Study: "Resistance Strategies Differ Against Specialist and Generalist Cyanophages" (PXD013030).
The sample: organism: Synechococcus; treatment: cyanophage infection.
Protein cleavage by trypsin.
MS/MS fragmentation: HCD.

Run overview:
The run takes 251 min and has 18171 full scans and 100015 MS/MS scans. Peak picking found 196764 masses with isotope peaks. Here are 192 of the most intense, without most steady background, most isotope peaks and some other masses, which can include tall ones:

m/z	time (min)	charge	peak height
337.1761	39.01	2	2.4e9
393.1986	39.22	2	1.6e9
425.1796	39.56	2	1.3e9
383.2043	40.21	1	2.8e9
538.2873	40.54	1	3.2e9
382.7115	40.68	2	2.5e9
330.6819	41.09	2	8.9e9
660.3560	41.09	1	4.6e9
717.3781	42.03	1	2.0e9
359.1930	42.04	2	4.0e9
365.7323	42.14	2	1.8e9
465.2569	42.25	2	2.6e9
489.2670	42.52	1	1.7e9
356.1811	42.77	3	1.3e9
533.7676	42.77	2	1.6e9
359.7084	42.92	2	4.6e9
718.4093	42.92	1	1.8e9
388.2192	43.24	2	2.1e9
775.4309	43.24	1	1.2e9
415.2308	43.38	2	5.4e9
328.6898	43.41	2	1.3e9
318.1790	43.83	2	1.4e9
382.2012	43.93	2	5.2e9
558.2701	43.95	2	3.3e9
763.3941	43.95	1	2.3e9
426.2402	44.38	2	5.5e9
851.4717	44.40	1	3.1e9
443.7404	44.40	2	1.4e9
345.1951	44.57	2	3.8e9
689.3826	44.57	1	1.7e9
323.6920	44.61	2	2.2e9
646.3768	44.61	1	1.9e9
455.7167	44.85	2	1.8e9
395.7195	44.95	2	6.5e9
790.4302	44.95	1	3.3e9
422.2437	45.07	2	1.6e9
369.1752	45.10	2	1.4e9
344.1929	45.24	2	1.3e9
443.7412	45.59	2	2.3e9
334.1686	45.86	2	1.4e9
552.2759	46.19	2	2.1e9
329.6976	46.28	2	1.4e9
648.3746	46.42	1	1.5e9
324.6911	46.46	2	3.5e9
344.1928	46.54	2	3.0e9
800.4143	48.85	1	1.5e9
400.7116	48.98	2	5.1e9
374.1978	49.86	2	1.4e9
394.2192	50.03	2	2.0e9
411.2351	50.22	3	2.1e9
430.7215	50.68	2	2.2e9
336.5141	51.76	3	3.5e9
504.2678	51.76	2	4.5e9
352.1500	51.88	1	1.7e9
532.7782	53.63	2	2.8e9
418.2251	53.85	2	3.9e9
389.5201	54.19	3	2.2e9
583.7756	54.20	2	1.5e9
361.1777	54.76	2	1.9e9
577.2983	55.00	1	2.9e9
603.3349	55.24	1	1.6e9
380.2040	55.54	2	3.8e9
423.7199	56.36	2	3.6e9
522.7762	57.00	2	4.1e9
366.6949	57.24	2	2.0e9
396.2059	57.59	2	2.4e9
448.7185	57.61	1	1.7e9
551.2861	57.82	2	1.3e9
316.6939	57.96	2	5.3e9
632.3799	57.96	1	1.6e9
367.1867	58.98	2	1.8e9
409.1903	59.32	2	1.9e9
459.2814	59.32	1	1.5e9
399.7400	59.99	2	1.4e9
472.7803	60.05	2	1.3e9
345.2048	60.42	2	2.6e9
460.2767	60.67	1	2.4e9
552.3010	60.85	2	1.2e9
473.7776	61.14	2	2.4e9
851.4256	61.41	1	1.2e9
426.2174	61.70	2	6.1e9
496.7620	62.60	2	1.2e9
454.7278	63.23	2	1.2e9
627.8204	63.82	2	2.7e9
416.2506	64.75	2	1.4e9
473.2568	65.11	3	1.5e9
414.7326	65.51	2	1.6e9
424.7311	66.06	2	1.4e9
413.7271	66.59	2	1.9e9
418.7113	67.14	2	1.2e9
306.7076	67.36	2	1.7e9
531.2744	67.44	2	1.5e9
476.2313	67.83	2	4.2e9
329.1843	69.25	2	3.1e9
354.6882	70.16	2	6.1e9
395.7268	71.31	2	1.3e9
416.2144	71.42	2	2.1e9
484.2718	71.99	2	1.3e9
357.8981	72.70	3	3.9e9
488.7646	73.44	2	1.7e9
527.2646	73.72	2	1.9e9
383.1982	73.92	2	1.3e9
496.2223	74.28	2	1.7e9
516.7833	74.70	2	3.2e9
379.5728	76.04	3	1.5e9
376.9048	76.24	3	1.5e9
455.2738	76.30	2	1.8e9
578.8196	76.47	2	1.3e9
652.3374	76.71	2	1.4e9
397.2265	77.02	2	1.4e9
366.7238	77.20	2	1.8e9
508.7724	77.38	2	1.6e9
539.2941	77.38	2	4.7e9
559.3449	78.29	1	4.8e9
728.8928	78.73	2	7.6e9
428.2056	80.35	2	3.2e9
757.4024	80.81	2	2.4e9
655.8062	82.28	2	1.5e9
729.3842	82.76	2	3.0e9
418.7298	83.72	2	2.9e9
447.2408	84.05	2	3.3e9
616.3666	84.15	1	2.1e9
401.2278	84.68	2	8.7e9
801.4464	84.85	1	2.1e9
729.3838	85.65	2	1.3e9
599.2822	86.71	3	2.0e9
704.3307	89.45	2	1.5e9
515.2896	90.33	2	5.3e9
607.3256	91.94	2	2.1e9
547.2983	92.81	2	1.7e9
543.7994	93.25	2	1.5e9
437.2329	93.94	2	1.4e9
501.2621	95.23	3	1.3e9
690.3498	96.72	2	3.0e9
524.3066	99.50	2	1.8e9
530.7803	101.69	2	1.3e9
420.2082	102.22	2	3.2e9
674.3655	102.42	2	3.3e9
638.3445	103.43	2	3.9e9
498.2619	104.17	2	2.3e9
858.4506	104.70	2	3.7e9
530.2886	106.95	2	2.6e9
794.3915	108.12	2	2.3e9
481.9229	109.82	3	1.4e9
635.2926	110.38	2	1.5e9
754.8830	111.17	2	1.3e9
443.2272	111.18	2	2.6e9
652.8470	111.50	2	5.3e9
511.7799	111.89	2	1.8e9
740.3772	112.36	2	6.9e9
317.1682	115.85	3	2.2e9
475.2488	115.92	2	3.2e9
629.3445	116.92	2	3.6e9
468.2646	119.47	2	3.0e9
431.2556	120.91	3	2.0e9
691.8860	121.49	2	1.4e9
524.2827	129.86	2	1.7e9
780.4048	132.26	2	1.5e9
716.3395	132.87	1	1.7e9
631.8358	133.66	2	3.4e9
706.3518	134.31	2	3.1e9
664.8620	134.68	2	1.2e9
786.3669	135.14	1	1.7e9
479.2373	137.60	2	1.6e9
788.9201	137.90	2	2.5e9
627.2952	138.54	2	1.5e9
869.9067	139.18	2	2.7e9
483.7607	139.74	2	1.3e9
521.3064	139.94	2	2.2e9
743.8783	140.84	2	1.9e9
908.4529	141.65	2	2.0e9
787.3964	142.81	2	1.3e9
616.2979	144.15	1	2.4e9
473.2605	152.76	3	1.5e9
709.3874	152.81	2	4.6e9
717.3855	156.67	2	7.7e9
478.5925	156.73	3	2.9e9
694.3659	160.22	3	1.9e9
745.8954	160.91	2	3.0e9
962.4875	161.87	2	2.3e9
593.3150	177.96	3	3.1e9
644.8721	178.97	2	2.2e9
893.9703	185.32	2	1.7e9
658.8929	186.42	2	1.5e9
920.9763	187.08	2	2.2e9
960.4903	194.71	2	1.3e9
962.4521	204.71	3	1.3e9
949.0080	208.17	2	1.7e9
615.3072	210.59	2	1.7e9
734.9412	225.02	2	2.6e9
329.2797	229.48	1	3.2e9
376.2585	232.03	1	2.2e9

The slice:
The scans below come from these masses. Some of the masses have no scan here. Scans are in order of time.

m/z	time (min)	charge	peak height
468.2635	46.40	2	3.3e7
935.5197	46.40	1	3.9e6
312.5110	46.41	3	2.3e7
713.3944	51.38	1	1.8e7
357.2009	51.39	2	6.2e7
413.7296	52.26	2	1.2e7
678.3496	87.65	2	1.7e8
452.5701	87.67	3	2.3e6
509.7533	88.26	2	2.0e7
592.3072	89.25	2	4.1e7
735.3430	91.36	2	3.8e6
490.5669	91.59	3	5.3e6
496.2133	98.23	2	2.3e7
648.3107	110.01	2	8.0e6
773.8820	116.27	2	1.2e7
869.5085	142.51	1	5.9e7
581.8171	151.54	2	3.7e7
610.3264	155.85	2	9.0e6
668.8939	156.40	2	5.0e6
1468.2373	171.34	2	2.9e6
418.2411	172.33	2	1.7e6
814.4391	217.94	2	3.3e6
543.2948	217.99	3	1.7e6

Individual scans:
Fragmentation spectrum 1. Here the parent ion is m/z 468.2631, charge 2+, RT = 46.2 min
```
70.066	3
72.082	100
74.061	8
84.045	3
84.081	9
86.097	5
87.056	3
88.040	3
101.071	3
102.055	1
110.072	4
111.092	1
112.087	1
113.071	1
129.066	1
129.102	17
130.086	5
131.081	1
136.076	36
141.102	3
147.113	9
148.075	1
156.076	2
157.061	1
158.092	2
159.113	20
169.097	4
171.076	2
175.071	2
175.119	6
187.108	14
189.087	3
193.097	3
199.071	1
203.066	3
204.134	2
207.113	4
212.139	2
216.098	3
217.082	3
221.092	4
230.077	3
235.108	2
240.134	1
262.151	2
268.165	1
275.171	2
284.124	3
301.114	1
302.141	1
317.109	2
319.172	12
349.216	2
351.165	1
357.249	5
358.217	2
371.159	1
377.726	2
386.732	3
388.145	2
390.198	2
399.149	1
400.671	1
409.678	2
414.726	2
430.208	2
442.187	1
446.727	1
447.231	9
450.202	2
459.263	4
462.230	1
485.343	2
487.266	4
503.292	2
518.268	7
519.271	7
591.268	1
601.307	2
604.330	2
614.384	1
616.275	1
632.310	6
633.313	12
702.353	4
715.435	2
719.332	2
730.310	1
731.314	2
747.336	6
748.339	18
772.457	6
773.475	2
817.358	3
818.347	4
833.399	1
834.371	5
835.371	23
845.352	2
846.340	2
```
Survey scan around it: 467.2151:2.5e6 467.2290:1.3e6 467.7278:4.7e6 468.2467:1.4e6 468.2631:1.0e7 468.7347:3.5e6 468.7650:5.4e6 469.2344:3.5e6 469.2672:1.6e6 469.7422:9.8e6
Top hit: YGTEKPLK
ID confidence: secure
Matched peaks:
immonium Y: 136.076
y1-H2O: 129.102
y1: 147.113
immonium K-NH3: 84.081
immonium T: 74.061
y7: 772.457
y1-NH3: 130.086
immonium L/I: 86.097
y3: 357.249
b2: 221.092
precursor-H2O++: 459.263
immonium P: 70.066
y7++: 386.732
a2: 193.097
immonium E-H2O: 84.045
y6: 715.435
y4: 485.343
y7-H2O++: 377.726
y6-H2O++: 349.216
y6++: 358.217
y5: 614.384
immonium E: 102.055

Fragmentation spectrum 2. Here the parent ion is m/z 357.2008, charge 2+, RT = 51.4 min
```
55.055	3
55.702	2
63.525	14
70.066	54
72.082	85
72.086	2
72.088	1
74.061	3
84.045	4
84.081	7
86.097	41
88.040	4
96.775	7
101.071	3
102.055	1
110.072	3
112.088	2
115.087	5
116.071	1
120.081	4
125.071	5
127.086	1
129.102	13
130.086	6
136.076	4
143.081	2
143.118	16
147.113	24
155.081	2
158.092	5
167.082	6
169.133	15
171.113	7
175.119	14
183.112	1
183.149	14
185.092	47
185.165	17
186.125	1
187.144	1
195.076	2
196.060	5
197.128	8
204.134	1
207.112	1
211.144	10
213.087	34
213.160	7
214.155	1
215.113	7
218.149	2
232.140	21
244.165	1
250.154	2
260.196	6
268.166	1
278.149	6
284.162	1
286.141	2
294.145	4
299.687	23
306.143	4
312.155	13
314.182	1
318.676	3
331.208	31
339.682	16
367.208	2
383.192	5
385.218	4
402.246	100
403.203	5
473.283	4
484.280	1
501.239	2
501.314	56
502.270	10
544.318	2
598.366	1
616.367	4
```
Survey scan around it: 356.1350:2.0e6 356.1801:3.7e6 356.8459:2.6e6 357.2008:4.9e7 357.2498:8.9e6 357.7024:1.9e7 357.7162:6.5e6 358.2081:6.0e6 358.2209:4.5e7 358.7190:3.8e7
Top hit: DPVAVGR
ID confidence: secure
Matched peaks:
y4: 402.246
immonium V: 72.082
y5: 501.314
immonium P: 70.066
a2: 185.092
b2: 213.087
y3: 331.208
y6++: 299.687
y2: 232.140
VA-CO internal: 143.118
PV-CO internal: 169.133
y1: 175.119
b3: 312.155
PV internal: 197.128
y2-NH3: 215.113
VA internal: 171.113
b4: 383.192
y1-NH3: 158.092
b3-H2O: 294.145
a1: 88.040
y4-NH3: 385.218
immonium R-NH3: 112.088
b2-H2O: 195.076
y3-NH3: 314.182
PVA internal: 268.166
y6: 598.366
a3: 284.162

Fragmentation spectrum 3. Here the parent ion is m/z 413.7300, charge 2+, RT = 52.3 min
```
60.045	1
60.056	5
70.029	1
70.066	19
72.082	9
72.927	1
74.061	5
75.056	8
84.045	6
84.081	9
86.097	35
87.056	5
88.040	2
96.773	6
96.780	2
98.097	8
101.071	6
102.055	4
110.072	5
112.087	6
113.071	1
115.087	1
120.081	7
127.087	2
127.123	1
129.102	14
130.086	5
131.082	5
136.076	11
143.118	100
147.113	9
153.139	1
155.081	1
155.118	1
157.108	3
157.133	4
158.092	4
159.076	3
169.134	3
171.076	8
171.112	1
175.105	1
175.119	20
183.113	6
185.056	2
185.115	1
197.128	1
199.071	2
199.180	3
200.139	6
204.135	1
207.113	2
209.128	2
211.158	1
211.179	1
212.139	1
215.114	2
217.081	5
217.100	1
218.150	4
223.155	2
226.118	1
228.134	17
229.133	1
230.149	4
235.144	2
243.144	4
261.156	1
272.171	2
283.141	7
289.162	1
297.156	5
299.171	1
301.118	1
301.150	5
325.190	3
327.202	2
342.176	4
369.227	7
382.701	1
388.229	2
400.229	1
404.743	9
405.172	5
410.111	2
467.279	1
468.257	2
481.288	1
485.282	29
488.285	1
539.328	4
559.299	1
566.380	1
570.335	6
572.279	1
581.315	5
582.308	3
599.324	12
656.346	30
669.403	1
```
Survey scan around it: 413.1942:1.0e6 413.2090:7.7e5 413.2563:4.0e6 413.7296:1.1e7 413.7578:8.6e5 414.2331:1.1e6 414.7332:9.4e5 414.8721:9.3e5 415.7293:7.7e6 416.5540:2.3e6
Top hit: (cam)-IGNPVNR
ID confidence: probable
Matched peaks:
a1: 143.118
immonium L/I: 86.097
y6: 656.346
y4: 485.282
y1: 175.119
immonium P: 70.066
b2: 228.134
y5: 599.324
immonium V: 72.082
immonium R-NH3: 112.087
a2: 200.139
immonium N: 87.056
y1-NH3: 158.092
b3: 342.176
y4++: 243.144
y1-H2O: 157.108
PV-CO internal: 169.134
y4-NH3: 468.257
y3: 388.229
y2: 289.162
PV internal: 197.128
b1: 171.112

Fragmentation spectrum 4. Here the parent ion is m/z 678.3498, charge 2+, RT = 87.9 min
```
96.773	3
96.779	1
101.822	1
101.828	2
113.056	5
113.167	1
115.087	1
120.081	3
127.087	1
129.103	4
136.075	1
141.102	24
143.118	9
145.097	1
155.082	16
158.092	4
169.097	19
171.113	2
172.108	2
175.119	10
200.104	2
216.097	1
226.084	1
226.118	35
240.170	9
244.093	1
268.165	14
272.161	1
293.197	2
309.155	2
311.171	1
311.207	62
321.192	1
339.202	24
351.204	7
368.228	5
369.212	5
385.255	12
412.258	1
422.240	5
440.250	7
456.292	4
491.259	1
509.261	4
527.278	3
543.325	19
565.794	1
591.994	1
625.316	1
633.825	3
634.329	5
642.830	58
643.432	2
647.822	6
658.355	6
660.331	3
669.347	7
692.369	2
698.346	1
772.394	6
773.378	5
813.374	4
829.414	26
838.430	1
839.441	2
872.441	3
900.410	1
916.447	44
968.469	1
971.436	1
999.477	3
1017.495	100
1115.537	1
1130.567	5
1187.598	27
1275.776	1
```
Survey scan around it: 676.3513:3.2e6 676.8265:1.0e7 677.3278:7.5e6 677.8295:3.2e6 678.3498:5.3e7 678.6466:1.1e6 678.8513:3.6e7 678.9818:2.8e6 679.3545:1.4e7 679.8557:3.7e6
Top hit: APGITSGNDSAPLR
ID confidence: secure
Matched peaks:
y10: 1017.495
a4: 311.207
y13++: 642.830
y9: 916.447
b3: 226.118
y12: 1187.598
y8: 829.414
b4: 339.202
a2: 141.102
y5: 543.325
b2: 169.097
PG internal: 155.082
PGI internal: 268.165
y3: 385.255
y1: 175.119
GI-CO internal: 143.118
b5: 440.250
precursor-H2O++: 669.347
y6: 658.355
y7: 772.394
PGIT internal: 369.212
b5-H2O: 422.240
y3-NH3: 368.228
y4: 456.292
y1-NH3: 158.092
b9: 813.374
y10-H2O: 999.477
y13-H2O++: 633.825
b6: 527.278
GI internal: 171.113
y11++: 565.794
a5: 412.258
b11: 971.436
b4-H2O: 321.192
GIT internal: 272.161
b10: 900.410
b8: 698.346
PG-CO internal: 127.087

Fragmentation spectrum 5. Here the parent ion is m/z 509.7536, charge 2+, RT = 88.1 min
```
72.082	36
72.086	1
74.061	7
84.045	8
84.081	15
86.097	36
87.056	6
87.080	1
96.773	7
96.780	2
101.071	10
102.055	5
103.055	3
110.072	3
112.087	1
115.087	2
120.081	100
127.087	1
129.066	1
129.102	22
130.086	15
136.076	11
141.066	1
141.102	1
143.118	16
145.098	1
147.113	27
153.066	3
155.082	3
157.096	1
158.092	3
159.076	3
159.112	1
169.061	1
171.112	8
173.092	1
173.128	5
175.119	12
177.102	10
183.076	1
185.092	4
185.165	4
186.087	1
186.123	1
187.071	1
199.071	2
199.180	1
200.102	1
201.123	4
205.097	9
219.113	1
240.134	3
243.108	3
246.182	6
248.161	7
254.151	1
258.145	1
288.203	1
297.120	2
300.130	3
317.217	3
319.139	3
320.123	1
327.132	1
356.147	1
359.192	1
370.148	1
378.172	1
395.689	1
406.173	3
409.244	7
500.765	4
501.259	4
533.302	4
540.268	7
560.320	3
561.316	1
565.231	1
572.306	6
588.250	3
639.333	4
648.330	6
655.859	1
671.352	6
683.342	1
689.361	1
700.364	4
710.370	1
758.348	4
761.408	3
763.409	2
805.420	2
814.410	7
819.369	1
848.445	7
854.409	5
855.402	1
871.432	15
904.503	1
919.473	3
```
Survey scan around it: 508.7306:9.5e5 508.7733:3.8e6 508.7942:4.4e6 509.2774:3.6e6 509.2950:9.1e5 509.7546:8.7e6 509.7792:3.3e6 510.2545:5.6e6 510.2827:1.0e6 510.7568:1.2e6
Top hit: FGNQYYVK
ID confidence: secure
Matched peaks:
immonium F: 120.081
immonium V: 72.082
y1: 147.113
y1-H2O: 129.102
y7: 871.432
immonium K-NH3: 84.081
y1-NH3: 130.086
immonium Y: 136.076
immonium Q: 101.071
a2: 177.102
b2: 205.097
immonium Q-NH3: 84.045
y6: 814.410
y3: 409.244
immonium N: 87.056
y2: 246.182
y4: 572.306
y7-NH3: 854.409
y5: 700.364
NQY internal: 406.173
NQ internal: 243.108
b3: 319.139
GNQ internal: 300.130
YY internal: 327.132
y5-NH3: 683.342

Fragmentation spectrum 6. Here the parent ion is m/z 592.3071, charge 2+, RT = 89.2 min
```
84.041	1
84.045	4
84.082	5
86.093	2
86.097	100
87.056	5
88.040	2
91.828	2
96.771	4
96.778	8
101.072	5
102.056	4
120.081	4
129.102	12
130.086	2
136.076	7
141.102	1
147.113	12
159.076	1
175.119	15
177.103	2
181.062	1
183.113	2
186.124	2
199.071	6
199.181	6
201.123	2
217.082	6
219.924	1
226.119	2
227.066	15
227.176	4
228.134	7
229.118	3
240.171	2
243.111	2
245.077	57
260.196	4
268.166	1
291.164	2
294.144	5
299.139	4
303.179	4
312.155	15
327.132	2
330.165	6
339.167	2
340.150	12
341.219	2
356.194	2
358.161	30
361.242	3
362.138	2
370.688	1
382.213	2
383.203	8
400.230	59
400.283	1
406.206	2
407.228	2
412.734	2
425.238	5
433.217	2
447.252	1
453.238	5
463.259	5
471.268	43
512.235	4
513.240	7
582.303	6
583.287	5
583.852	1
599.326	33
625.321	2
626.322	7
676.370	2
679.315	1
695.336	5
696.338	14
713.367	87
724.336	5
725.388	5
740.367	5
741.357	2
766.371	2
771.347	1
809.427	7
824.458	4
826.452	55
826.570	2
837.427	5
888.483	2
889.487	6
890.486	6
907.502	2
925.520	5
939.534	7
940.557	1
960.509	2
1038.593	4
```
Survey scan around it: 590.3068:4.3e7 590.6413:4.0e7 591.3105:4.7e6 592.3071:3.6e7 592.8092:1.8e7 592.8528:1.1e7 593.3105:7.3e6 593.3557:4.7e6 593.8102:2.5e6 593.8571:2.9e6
Top hit: EDILNQAPQR
ID confidence: secure
Matched peaks:
immonium L/I: 86.097
y6: 713.367
y3: 400.230
b2: 245.077
y7: 826.452
y4: 471.268
y5: 599.326
b3: 358.161
y1: 175.119
b2-H2O: 227.066
y6-NH3: 696.338
b3-H2O: 340.150
y3-NH3: 383.203
LN internal: 228.134
y8: 939.534
y7-NH3: 809.427
a3: 330.165
IL-CO internal: 199.181
a2: 217.082
y5-NH3: 582.303
immonium Q: 101.072
b6-H2O: 695.336
immonium N: 87.056
b4-H2O: 453.238
immonium E-H2O: 84.045
y2: 303.179
a1: 102.056
IL internal: 227.176
DI internal: 229.118
DI-CO internal: 201.123
b7-H2O: 766.371
immonium D: 88.040
PQ internal: 226.119
NQ internal: 243.111
ILN internal: 341.219
LNQ internal: 356.194

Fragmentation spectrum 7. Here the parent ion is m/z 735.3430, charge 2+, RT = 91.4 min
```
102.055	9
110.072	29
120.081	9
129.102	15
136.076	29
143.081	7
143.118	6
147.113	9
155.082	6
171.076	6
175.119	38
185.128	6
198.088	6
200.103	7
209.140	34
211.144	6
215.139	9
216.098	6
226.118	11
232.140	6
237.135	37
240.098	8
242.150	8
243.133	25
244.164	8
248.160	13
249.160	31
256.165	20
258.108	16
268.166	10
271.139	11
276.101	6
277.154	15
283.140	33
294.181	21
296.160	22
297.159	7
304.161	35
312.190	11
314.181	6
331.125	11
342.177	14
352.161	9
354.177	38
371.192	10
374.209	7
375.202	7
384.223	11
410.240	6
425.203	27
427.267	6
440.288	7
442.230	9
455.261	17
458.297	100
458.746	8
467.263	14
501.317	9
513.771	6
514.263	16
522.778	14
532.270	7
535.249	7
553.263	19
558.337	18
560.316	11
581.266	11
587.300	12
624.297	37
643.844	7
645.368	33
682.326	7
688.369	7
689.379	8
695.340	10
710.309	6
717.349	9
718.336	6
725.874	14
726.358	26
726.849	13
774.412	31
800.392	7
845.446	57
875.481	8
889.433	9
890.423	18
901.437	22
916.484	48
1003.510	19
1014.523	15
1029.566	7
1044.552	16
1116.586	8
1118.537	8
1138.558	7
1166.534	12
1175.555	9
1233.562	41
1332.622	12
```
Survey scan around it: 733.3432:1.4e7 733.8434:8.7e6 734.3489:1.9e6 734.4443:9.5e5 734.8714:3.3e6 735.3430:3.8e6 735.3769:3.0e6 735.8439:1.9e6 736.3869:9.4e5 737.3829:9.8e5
Top hit: HVDTQEIDLDER
ID confidence: probable
Matched peaks:
y10: 1233.562
y1: 175.119
b2: 237.135
y2: 304.161
a2: 209.140
immonium H: 110.072
y4-H2O: 514.263
y11: 1332.622
b10: 1166.534
b5: 581.266
y7: 889.433
immonium E: 102.055
b3: 352.161
y9: 1118.537
y4: 532.270
b6: 710.309

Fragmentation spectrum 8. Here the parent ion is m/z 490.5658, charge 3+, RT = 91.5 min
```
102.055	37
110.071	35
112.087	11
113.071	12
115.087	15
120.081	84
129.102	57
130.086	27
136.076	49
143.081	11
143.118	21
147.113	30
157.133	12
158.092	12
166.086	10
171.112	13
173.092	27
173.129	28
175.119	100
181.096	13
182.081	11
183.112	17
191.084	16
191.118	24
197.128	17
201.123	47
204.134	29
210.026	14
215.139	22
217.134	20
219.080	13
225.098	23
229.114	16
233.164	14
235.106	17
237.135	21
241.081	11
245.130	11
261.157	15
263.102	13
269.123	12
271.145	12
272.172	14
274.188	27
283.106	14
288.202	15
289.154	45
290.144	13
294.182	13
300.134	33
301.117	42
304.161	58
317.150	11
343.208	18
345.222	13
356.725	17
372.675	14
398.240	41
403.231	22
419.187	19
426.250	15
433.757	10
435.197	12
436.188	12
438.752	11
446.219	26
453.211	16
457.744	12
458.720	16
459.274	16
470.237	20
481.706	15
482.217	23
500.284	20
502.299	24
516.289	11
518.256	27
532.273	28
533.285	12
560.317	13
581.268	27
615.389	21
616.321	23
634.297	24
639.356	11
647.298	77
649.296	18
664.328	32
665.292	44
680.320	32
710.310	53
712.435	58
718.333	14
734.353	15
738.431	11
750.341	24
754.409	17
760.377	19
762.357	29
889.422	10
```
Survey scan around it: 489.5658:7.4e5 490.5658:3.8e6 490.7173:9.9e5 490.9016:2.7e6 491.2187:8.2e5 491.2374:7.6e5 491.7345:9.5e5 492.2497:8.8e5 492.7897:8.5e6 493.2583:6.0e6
Same neutral mass as scan 7, at another charge and at about the same time. Shared peaks include that scan's b2, b5, b6, y1, y2, y4 and y7.
Top hit: HVDTQEIDLDER
ID confidence: secure
Matched peaks:
y1: 175.119
y5: 647.298
y2: 304.161
b6: 710.310
immonium E: 102.055
immonium H: 110.071
y4: 532.273
b5: 581.268
b2: 237.135
y3: 419.187
y6: 760.377
b4: 453.211
b4-H2O: 435.197
y1-NH3: 158.092
immonium R-NH3: 112.087
y7: 889.422

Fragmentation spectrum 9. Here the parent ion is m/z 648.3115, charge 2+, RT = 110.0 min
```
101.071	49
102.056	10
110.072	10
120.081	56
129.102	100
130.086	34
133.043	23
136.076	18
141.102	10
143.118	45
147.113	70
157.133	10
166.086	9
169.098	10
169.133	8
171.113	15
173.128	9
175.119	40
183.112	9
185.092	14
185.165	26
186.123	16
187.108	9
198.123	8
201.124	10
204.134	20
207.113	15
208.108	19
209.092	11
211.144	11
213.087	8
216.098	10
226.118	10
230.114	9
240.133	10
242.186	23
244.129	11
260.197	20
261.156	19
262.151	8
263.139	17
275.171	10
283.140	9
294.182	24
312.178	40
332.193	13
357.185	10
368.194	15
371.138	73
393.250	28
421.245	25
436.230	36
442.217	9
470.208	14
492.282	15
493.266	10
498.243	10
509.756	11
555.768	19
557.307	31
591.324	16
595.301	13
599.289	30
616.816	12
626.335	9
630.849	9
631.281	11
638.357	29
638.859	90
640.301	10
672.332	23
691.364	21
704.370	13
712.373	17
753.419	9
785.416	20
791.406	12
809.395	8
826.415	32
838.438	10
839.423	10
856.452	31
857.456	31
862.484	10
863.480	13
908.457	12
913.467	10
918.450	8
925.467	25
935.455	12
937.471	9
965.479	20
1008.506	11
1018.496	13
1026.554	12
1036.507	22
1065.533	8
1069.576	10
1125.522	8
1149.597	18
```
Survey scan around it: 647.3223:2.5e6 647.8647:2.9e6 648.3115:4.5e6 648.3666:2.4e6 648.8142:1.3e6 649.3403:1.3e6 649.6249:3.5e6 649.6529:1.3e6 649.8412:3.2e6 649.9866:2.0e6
Top hit: (pyro)-QMQVNLTADHR
ID confidence: secure
Matched peaks:
b3: 371.138
immonium Q: 101.071
y2: 312.178
y1: 175.119
y7: 826.415
y5: 599.289
y9-NH3: 1036.507
y6: 712.373
b4: 470.208
y8-NH3: 908.457
immonium H: 110.072
y4: 498.243
y7-NH3: 809.395
Likely co-fragmented peptide: QPLVAIDGPAGAGK (2+), giving y1 147.113, y2 204.134, b2 226.118, y3 275.171, y4 332.193, y7 557.307, y8 672.332, y9 785.416, y10 856.452

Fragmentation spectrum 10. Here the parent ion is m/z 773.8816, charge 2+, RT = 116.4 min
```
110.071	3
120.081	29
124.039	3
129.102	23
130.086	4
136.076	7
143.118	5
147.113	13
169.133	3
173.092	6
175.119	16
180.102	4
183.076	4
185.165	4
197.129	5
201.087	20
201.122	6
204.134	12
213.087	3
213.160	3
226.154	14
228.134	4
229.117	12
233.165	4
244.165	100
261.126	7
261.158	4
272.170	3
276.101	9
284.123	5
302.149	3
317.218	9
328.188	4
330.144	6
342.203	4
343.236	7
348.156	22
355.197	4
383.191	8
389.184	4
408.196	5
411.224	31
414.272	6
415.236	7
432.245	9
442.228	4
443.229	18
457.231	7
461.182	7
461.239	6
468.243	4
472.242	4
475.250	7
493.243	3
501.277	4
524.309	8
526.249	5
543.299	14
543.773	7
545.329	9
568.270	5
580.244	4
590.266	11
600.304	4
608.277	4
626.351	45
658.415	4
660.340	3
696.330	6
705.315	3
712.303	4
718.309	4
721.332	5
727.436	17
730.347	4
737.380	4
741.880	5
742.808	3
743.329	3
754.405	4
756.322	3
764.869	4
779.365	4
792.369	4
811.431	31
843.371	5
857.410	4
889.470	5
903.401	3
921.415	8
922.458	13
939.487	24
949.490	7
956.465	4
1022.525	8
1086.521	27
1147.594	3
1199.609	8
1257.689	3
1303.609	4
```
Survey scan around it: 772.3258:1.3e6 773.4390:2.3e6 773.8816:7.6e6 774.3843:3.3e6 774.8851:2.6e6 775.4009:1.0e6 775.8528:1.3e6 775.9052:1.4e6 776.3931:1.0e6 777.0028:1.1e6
Top hit: EAFLM(ox)QGQPDAVPK
ID confidence: secure
Matched peaks:
y2: 244.165
y6: 626.351
y8: 811.431
immonium F: 120.081
y10: 1086.521
y9: 939.487
y1-H2O: 129.102
b3: 348.156
b2: 201.087
b4-H2O: 443.229
y2-H2O: 226.154
y1: 147.113
y9-NH3: 922.458
b5-H2O: 590.266
M(ox)Q internal: 276.101
PDAV internal: 383.191
y11: 1199.609
b8: 921.415
y10-CH4SO: 1022.525
M(ox)QGQ internal: 461.182
y3: 343.236
LM(ox) internal: 261.126
y10++: 543.773
a2: 173.092
b4: 461.239
b3-H2O: 330.144
y4: 414.272
FLM(ox) internal: 408.196
VP internal: 197.129
PDA internal: 284.123
precursor-CH4SO++: 741.880
FL-CO internal: 233.165
b12: 1303.609
b2-H2O: 183.076
b8-CH4SO: 857.410
y7: 754.405
y7-NH3: 737.380
FL internal: 261.158
LM(ox)Q internal: 389.184
y1-NH3: 130.086
b5: 608.277
precursor-H2O++: 764.869
y11++: 600.304
VP-CO internal: 169.133
b8-H2O: 903.401
PD internal: 213.087

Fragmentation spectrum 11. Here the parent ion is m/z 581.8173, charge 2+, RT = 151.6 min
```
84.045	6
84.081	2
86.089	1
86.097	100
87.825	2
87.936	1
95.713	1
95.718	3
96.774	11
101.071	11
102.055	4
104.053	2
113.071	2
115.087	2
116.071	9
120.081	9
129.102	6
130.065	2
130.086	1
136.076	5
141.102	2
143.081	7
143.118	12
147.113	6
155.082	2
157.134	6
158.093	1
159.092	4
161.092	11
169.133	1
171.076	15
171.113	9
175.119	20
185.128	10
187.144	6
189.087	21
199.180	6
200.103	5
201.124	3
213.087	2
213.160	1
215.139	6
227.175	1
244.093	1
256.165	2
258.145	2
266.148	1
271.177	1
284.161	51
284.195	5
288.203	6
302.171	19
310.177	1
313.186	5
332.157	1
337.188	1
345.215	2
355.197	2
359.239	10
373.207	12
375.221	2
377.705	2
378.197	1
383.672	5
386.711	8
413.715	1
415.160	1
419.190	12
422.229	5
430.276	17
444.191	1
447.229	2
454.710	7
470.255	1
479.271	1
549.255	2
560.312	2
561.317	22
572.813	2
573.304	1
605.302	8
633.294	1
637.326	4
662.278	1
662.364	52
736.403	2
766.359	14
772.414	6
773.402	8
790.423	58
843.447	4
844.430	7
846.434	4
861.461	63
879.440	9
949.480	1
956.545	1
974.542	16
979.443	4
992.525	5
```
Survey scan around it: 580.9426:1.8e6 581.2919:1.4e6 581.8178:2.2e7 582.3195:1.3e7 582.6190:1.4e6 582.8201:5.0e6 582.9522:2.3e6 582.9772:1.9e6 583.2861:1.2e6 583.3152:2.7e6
Top hit: STLAQTMAALR
ID confidence: secure
Matched peaks:
immonium L/I: 86.097
y8: 861.461
y7: 790.423
y6: 662.364
b3-H2O: 284.161
y5: 561.317
b2: 189.087
y1: 175.119
b3: 302.171
y4: 430.276
y9: 974.542
b2-H2O: 171.076
b4: 373.207
a2: 161.092
immonium Q: 101.071
y3: 359.239
LA internal: 185.128
y7-NH3: 773.402
y7-H2O++: 386.711
AA internal: 143.081
y8-NH3: 844.430
LA-CO internal: 157.134
y2: 288.203
TL-CO internal: 187.144
y7-H2O: 772.414
TL internal: 215.139
immonium Q-NH3: 84.045
LAQ internal: 313.186
y8-H2O++: 422.229
AQ internal: 200.103
y8-H2O: 843.447
b4-H2O: 355.197
AAL internal: 256.165
immonium M: 104.053
AA-CO internal: 115.087
a4: 345.215
precursor-H2O++: 572.813
y1-NH3: 158.093
precursor-NH3++: 573.304
y2-NH3: 271.177

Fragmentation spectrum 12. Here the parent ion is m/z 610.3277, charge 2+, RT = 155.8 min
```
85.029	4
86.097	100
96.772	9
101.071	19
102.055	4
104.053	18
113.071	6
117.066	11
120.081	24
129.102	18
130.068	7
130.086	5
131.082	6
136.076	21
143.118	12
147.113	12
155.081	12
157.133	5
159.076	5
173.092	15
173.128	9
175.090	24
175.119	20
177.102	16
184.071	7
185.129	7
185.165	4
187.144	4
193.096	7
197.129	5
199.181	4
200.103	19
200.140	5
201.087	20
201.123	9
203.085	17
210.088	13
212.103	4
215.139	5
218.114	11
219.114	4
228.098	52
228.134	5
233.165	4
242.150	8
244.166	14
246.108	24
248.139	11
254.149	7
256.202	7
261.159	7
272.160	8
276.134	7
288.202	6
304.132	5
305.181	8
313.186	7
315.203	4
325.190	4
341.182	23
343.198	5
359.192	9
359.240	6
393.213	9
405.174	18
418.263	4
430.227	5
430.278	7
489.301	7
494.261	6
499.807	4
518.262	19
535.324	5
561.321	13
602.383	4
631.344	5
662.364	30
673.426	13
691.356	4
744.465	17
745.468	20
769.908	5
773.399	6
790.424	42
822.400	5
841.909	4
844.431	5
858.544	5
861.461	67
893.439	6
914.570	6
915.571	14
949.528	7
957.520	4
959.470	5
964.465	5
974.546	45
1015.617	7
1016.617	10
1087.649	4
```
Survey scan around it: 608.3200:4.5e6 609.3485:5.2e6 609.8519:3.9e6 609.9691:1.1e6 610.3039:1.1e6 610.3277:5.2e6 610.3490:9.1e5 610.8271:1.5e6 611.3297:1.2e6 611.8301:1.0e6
Relative to scan 11, the neutral mass is about 57.02 Da heavier. Recurring here: that scan's y2, y3, y4, y5, y6, y7, y8 and y9. Moved by the same mass: scan 11's b2 to 246.108, b3 to 359.192, b4 to 430.227.
Top hit: (cam)-STLAQTMAALR
ID confidence: favoured
Matched peaks:
immonium L/I: 86.097
y8: 861.461
b2-H2O: 228.098
y9: 974.546
y7: 790.424
y6: 662.364
b2: 246.108
MA-CO internal: 175.090
b3-H2O: 341.182
y1: 175.119
AQ internal: 200.103
immonium Q: 101.071
immonium M: 104.053
MA internal: 203.085
y5: 561.321
a1: 117.066
a2: 218.114
b3: 359.192
LA internal: 185.129
LAQ internal: 313.186
y4: 430.278
y7-NH3: 773.399
y3: 359.240
y2: 288.202
y8-NH3: 844.431
TMA internal: 304.132
TL internal: 215.139
TL-H2O internal: 197.129
b4: 430.227
LA-CO internal: 157.133
y9-NH3: 957.520
TL-CO internal: 187.144

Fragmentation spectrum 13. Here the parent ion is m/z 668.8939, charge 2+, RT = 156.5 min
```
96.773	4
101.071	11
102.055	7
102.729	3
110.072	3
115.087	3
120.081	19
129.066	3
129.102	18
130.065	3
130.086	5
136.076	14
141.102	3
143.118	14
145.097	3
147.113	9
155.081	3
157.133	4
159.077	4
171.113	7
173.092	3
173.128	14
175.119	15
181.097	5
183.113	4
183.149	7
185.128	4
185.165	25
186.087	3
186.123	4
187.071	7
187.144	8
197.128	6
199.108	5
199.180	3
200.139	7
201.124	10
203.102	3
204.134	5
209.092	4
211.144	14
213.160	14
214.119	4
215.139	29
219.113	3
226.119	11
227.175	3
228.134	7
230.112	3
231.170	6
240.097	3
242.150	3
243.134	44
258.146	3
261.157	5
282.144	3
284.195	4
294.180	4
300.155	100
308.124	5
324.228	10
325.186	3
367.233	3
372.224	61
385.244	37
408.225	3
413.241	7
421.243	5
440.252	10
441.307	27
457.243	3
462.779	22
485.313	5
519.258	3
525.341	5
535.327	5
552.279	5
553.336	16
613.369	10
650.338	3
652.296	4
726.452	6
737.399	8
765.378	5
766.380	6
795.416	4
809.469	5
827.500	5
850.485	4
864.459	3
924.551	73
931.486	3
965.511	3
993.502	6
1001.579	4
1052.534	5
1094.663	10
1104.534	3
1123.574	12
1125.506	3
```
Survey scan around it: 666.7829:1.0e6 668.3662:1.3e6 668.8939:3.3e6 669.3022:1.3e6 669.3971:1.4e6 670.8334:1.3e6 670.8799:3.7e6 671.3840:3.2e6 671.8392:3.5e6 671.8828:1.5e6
Top hit: LEGLPTLGAIPQK
ID confidence: secure
Matched peaks:
b3: 300.155
y9: 924.551
y3: 372.224
b2: 243.134
a4: 385.244
a2: 215.139
y9++: 462.779
y1-H2O: 129.102
PTLGAI internal: 553.336
GL-CO internal: 143.118
LP internal: 211.144
PQ internal: 226.119
immonium Q: 101.071
PTLGA internal: 440.252
y6: 613.369
y11: 1094.663
y1: 147.113
b4: 413.241
GL internal: 171.113
immonium E: 102.055
EG internal: 187.071
LP-CO internal: 183.149
y7: 726.452
y1-NH3: 130.086
PT internal: 199.108
y4: 485.313
PT-H2O internal: 181.097
y8: 827.500
AI-CO internal: 157.133
EG-CO internal: 159.077
AI internal: 185.128
b3-H2O: 282.144
y2-NH3: 258.146
LGA internal: 242.150
GA internal: 129.066

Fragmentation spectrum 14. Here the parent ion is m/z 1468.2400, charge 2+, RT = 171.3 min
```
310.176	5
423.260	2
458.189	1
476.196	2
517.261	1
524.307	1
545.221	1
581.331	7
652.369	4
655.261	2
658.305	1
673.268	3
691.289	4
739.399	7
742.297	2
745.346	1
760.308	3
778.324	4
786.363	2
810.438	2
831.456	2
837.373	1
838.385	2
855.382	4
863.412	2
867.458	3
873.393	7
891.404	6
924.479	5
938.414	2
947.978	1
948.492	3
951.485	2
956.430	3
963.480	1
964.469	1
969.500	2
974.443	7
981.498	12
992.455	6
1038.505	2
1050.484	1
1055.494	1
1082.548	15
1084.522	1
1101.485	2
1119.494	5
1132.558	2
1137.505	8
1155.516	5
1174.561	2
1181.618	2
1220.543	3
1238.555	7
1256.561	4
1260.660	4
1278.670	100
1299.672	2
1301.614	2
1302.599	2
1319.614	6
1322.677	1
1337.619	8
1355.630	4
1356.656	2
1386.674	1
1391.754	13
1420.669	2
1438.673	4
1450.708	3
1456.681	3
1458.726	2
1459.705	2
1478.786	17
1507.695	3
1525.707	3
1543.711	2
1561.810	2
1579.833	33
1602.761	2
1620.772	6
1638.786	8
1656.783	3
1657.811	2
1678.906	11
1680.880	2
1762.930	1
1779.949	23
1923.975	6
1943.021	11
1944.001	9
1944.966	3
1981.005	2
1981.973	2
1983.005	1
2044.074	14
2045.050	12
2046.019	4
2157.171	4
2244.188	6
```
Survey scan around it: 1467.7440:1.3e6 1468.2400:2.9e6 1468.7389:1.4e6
Top hit: STGETSQSLTYTVTSLPVTGGGASAGTIYK as its M+1 isotope
ID confidence: secure
Matched peaks:
y14: 1278.670
y17: 1579.833
y19: 1779.949
y16: 1478.786
y12: 1082.548
y21: 2044.074
y15: 1391.754
y11: 981.498
y18: 1678.906
y20: 1943.021
b11-H2O: 1137.505
b13-H2O: 1337.619
b16-H2O: 1638.786
b10-H2O: 974.443
y7: 739.399
b9-H2O: 873.393
b12-H2O: 1238.555
y5: 581.331
y23: 2244.188
b10: 992.455
b9: 891.404
b11: 1155.516
y2: 310.176
y10: 924.479
y6: 652.369
b13: 1355.630
b7: 691.289
b12: 1256.561
y14-H2O: 1260.660
b8: 778.324
b14-H2O: 1438.673
y9: 867.458
b8-H2O: 760.308
b14: 1456.681
b15-H2O: 1525.707
b16: 1656.783
precursor-H2O++: 1458.726
y13: 1181.618
y17-H2O: 1561.810
b15: 1543.711
b5: 476.196
y3: 423.260
y8: 810.438
a9: 863.412
b5-H2O: 458.189
y4: 524.307
y19-NH3: 1762.930
y11-NH3: 964.469
b6-H2O: 545.221

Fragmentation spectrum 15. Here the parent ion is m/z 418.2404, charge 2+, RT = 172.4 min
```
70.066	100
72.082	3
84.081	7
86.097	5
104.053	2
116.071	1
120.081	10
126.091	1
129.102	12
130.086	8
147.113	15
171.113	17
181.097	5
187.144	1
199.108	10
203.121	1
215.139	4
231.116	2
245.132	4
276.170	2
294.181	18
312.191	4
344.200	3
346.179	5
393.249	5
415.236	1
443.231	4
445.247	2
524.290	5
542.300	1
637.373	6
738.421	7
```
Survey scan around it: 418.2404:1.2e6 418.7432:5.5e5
Top hit: PTLMVFK
ID confidence: secure
Matched peaks:
immonium P: 70.066
y2: 294.181
a2: 171.113
y1: 147.113
y1-H2O: 129.102
immonium F: 120.081
b2: 199.108
y1-NH3: 130.086
immonium K-NH3: 84.081
y6: 738.421
y5: 637.373
TLM internal: 346.179
b2-H2O: 181.097
immonium L/I: 86.097
y3: 393.249
y4: 524.290
LM internal: 245.132
b4: 443.231
TL internal: 215.139
b3: 312.191
LMV internal: 344.200
immonium V: 72.082
y2-H2O: 276.170
TLMV internal: 445.247
immonium M: 104.053
MV internal: 231.116
TL-CO internal: 187.144
b5: 542.300
a4: 415.236
MV-CO internal: 203.121

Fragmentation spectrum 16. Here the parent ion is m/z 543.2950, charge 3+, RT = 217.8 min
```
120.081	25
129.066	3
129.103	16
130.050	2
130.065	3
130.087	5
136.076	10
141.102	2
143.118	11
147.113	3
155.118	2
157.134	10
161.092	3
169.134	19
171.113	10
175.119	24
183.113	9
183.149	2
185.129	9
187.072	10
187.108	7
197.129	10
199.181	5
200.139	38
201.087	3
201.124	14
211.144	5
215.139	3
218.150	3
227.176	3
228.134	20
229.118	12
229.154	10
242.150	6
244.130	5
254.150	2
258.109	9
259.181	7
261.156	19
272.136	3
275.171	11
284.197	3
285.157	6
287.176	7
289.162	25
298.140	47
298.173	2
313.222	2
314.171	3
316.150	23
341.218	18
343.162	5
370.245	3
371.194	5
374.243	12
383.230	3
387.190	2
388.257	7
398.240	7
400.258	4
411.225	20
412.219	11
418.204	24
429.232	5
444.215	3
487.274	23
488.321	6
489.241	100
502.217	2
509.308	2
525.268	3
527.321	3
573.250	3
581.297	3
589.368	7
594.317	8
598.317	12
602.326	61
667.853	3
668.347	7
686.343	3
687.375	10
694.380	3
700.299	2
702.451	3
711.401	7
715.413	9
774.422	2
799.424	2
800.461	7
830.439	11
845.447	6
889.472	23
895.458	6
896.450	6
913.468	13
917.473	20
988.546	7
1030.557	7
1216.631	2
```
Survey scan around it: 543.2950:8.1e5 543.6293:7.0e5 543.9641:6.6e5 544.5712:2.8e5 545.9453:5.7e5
Top hit: NLLAGELSDLLAENR
ID confidence: secure
Matched peaks:
y4: 489.241
y5: 602.326
LSD-H2O internal: 298.140
a2: 200.139
y2: 289.162
y3: 418.204
y1: 175.119
LSD internal: 316.150
y8: 917.473
b2: 228.134
b3: 341.218
LS internal: 201.124
b9: 913.468
DL internal: 229.118
b6: 598.317
y7: 830.439
LA-CO internal: 157.134
GE internal: 187.072
LA internal: 185.129
AGE internal: 258.109
LS-H2O internal: 183.113
y6: 715.413
b7: 711.401
y9: 1030.557
LAG internal: 242.150
b9-NH3: 896.450
b9-H2O: 895.458
LL-CO internal: 199.181
LAGE internal: 371.194
LSDL internal: 429.232
LL internal: 227.176
b7-NH3: 694.380
LAE internal: 314.171
y2-NH3: 272.136
AG internal: 129.066
AE internal: 201.087
b6-NH3: 581.297
y11: 1216.631
a3: 313.222
GELS internal: 387.190

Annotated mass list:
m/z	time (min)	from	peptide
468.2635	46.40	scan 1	YGTEKPLK
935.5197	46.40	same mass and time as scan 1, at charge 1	YGTEKPLK
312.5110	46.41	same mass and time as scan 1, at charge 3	YGTEKPLK
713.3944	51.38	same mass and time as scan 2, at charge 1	DPVAVGR
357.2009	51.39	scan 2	DPVAVGR
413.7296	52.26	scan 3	(cam)-IGNPVNR
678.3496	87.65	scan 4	APGITSGNDSAPLR
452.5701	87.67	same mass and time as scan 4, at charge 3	APGITSGNDSAPLR
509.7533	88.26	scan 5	FGNQYYVK
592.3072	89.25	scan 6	EDILNQAPQR
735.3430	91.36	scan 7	HVDTQEIDLDER
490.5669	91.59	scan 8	HVDTQEIDLDER
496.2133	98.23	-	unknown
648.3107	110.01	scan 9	(pyro)-QMQVNLTADHR
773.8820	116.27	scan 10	EAFLM(ox)QGQPDAVPK
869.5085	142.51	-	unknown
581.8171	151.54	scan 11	STLAQTMAALR
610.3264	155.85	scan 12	(cam)-STLAQTMAALR (uncertain)
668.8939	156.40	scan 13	LEGLPTLGAIPQK
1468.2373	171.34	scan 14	STGETSQSLTYTVTSLPVTGGGASAGTIYK as its M+1 isotope
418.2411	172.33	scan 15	PTLMVFK
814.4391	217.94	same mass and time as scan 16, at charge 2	NLLAGELSDLLAENR
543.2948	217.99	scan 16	NLLAGELSDLLAENR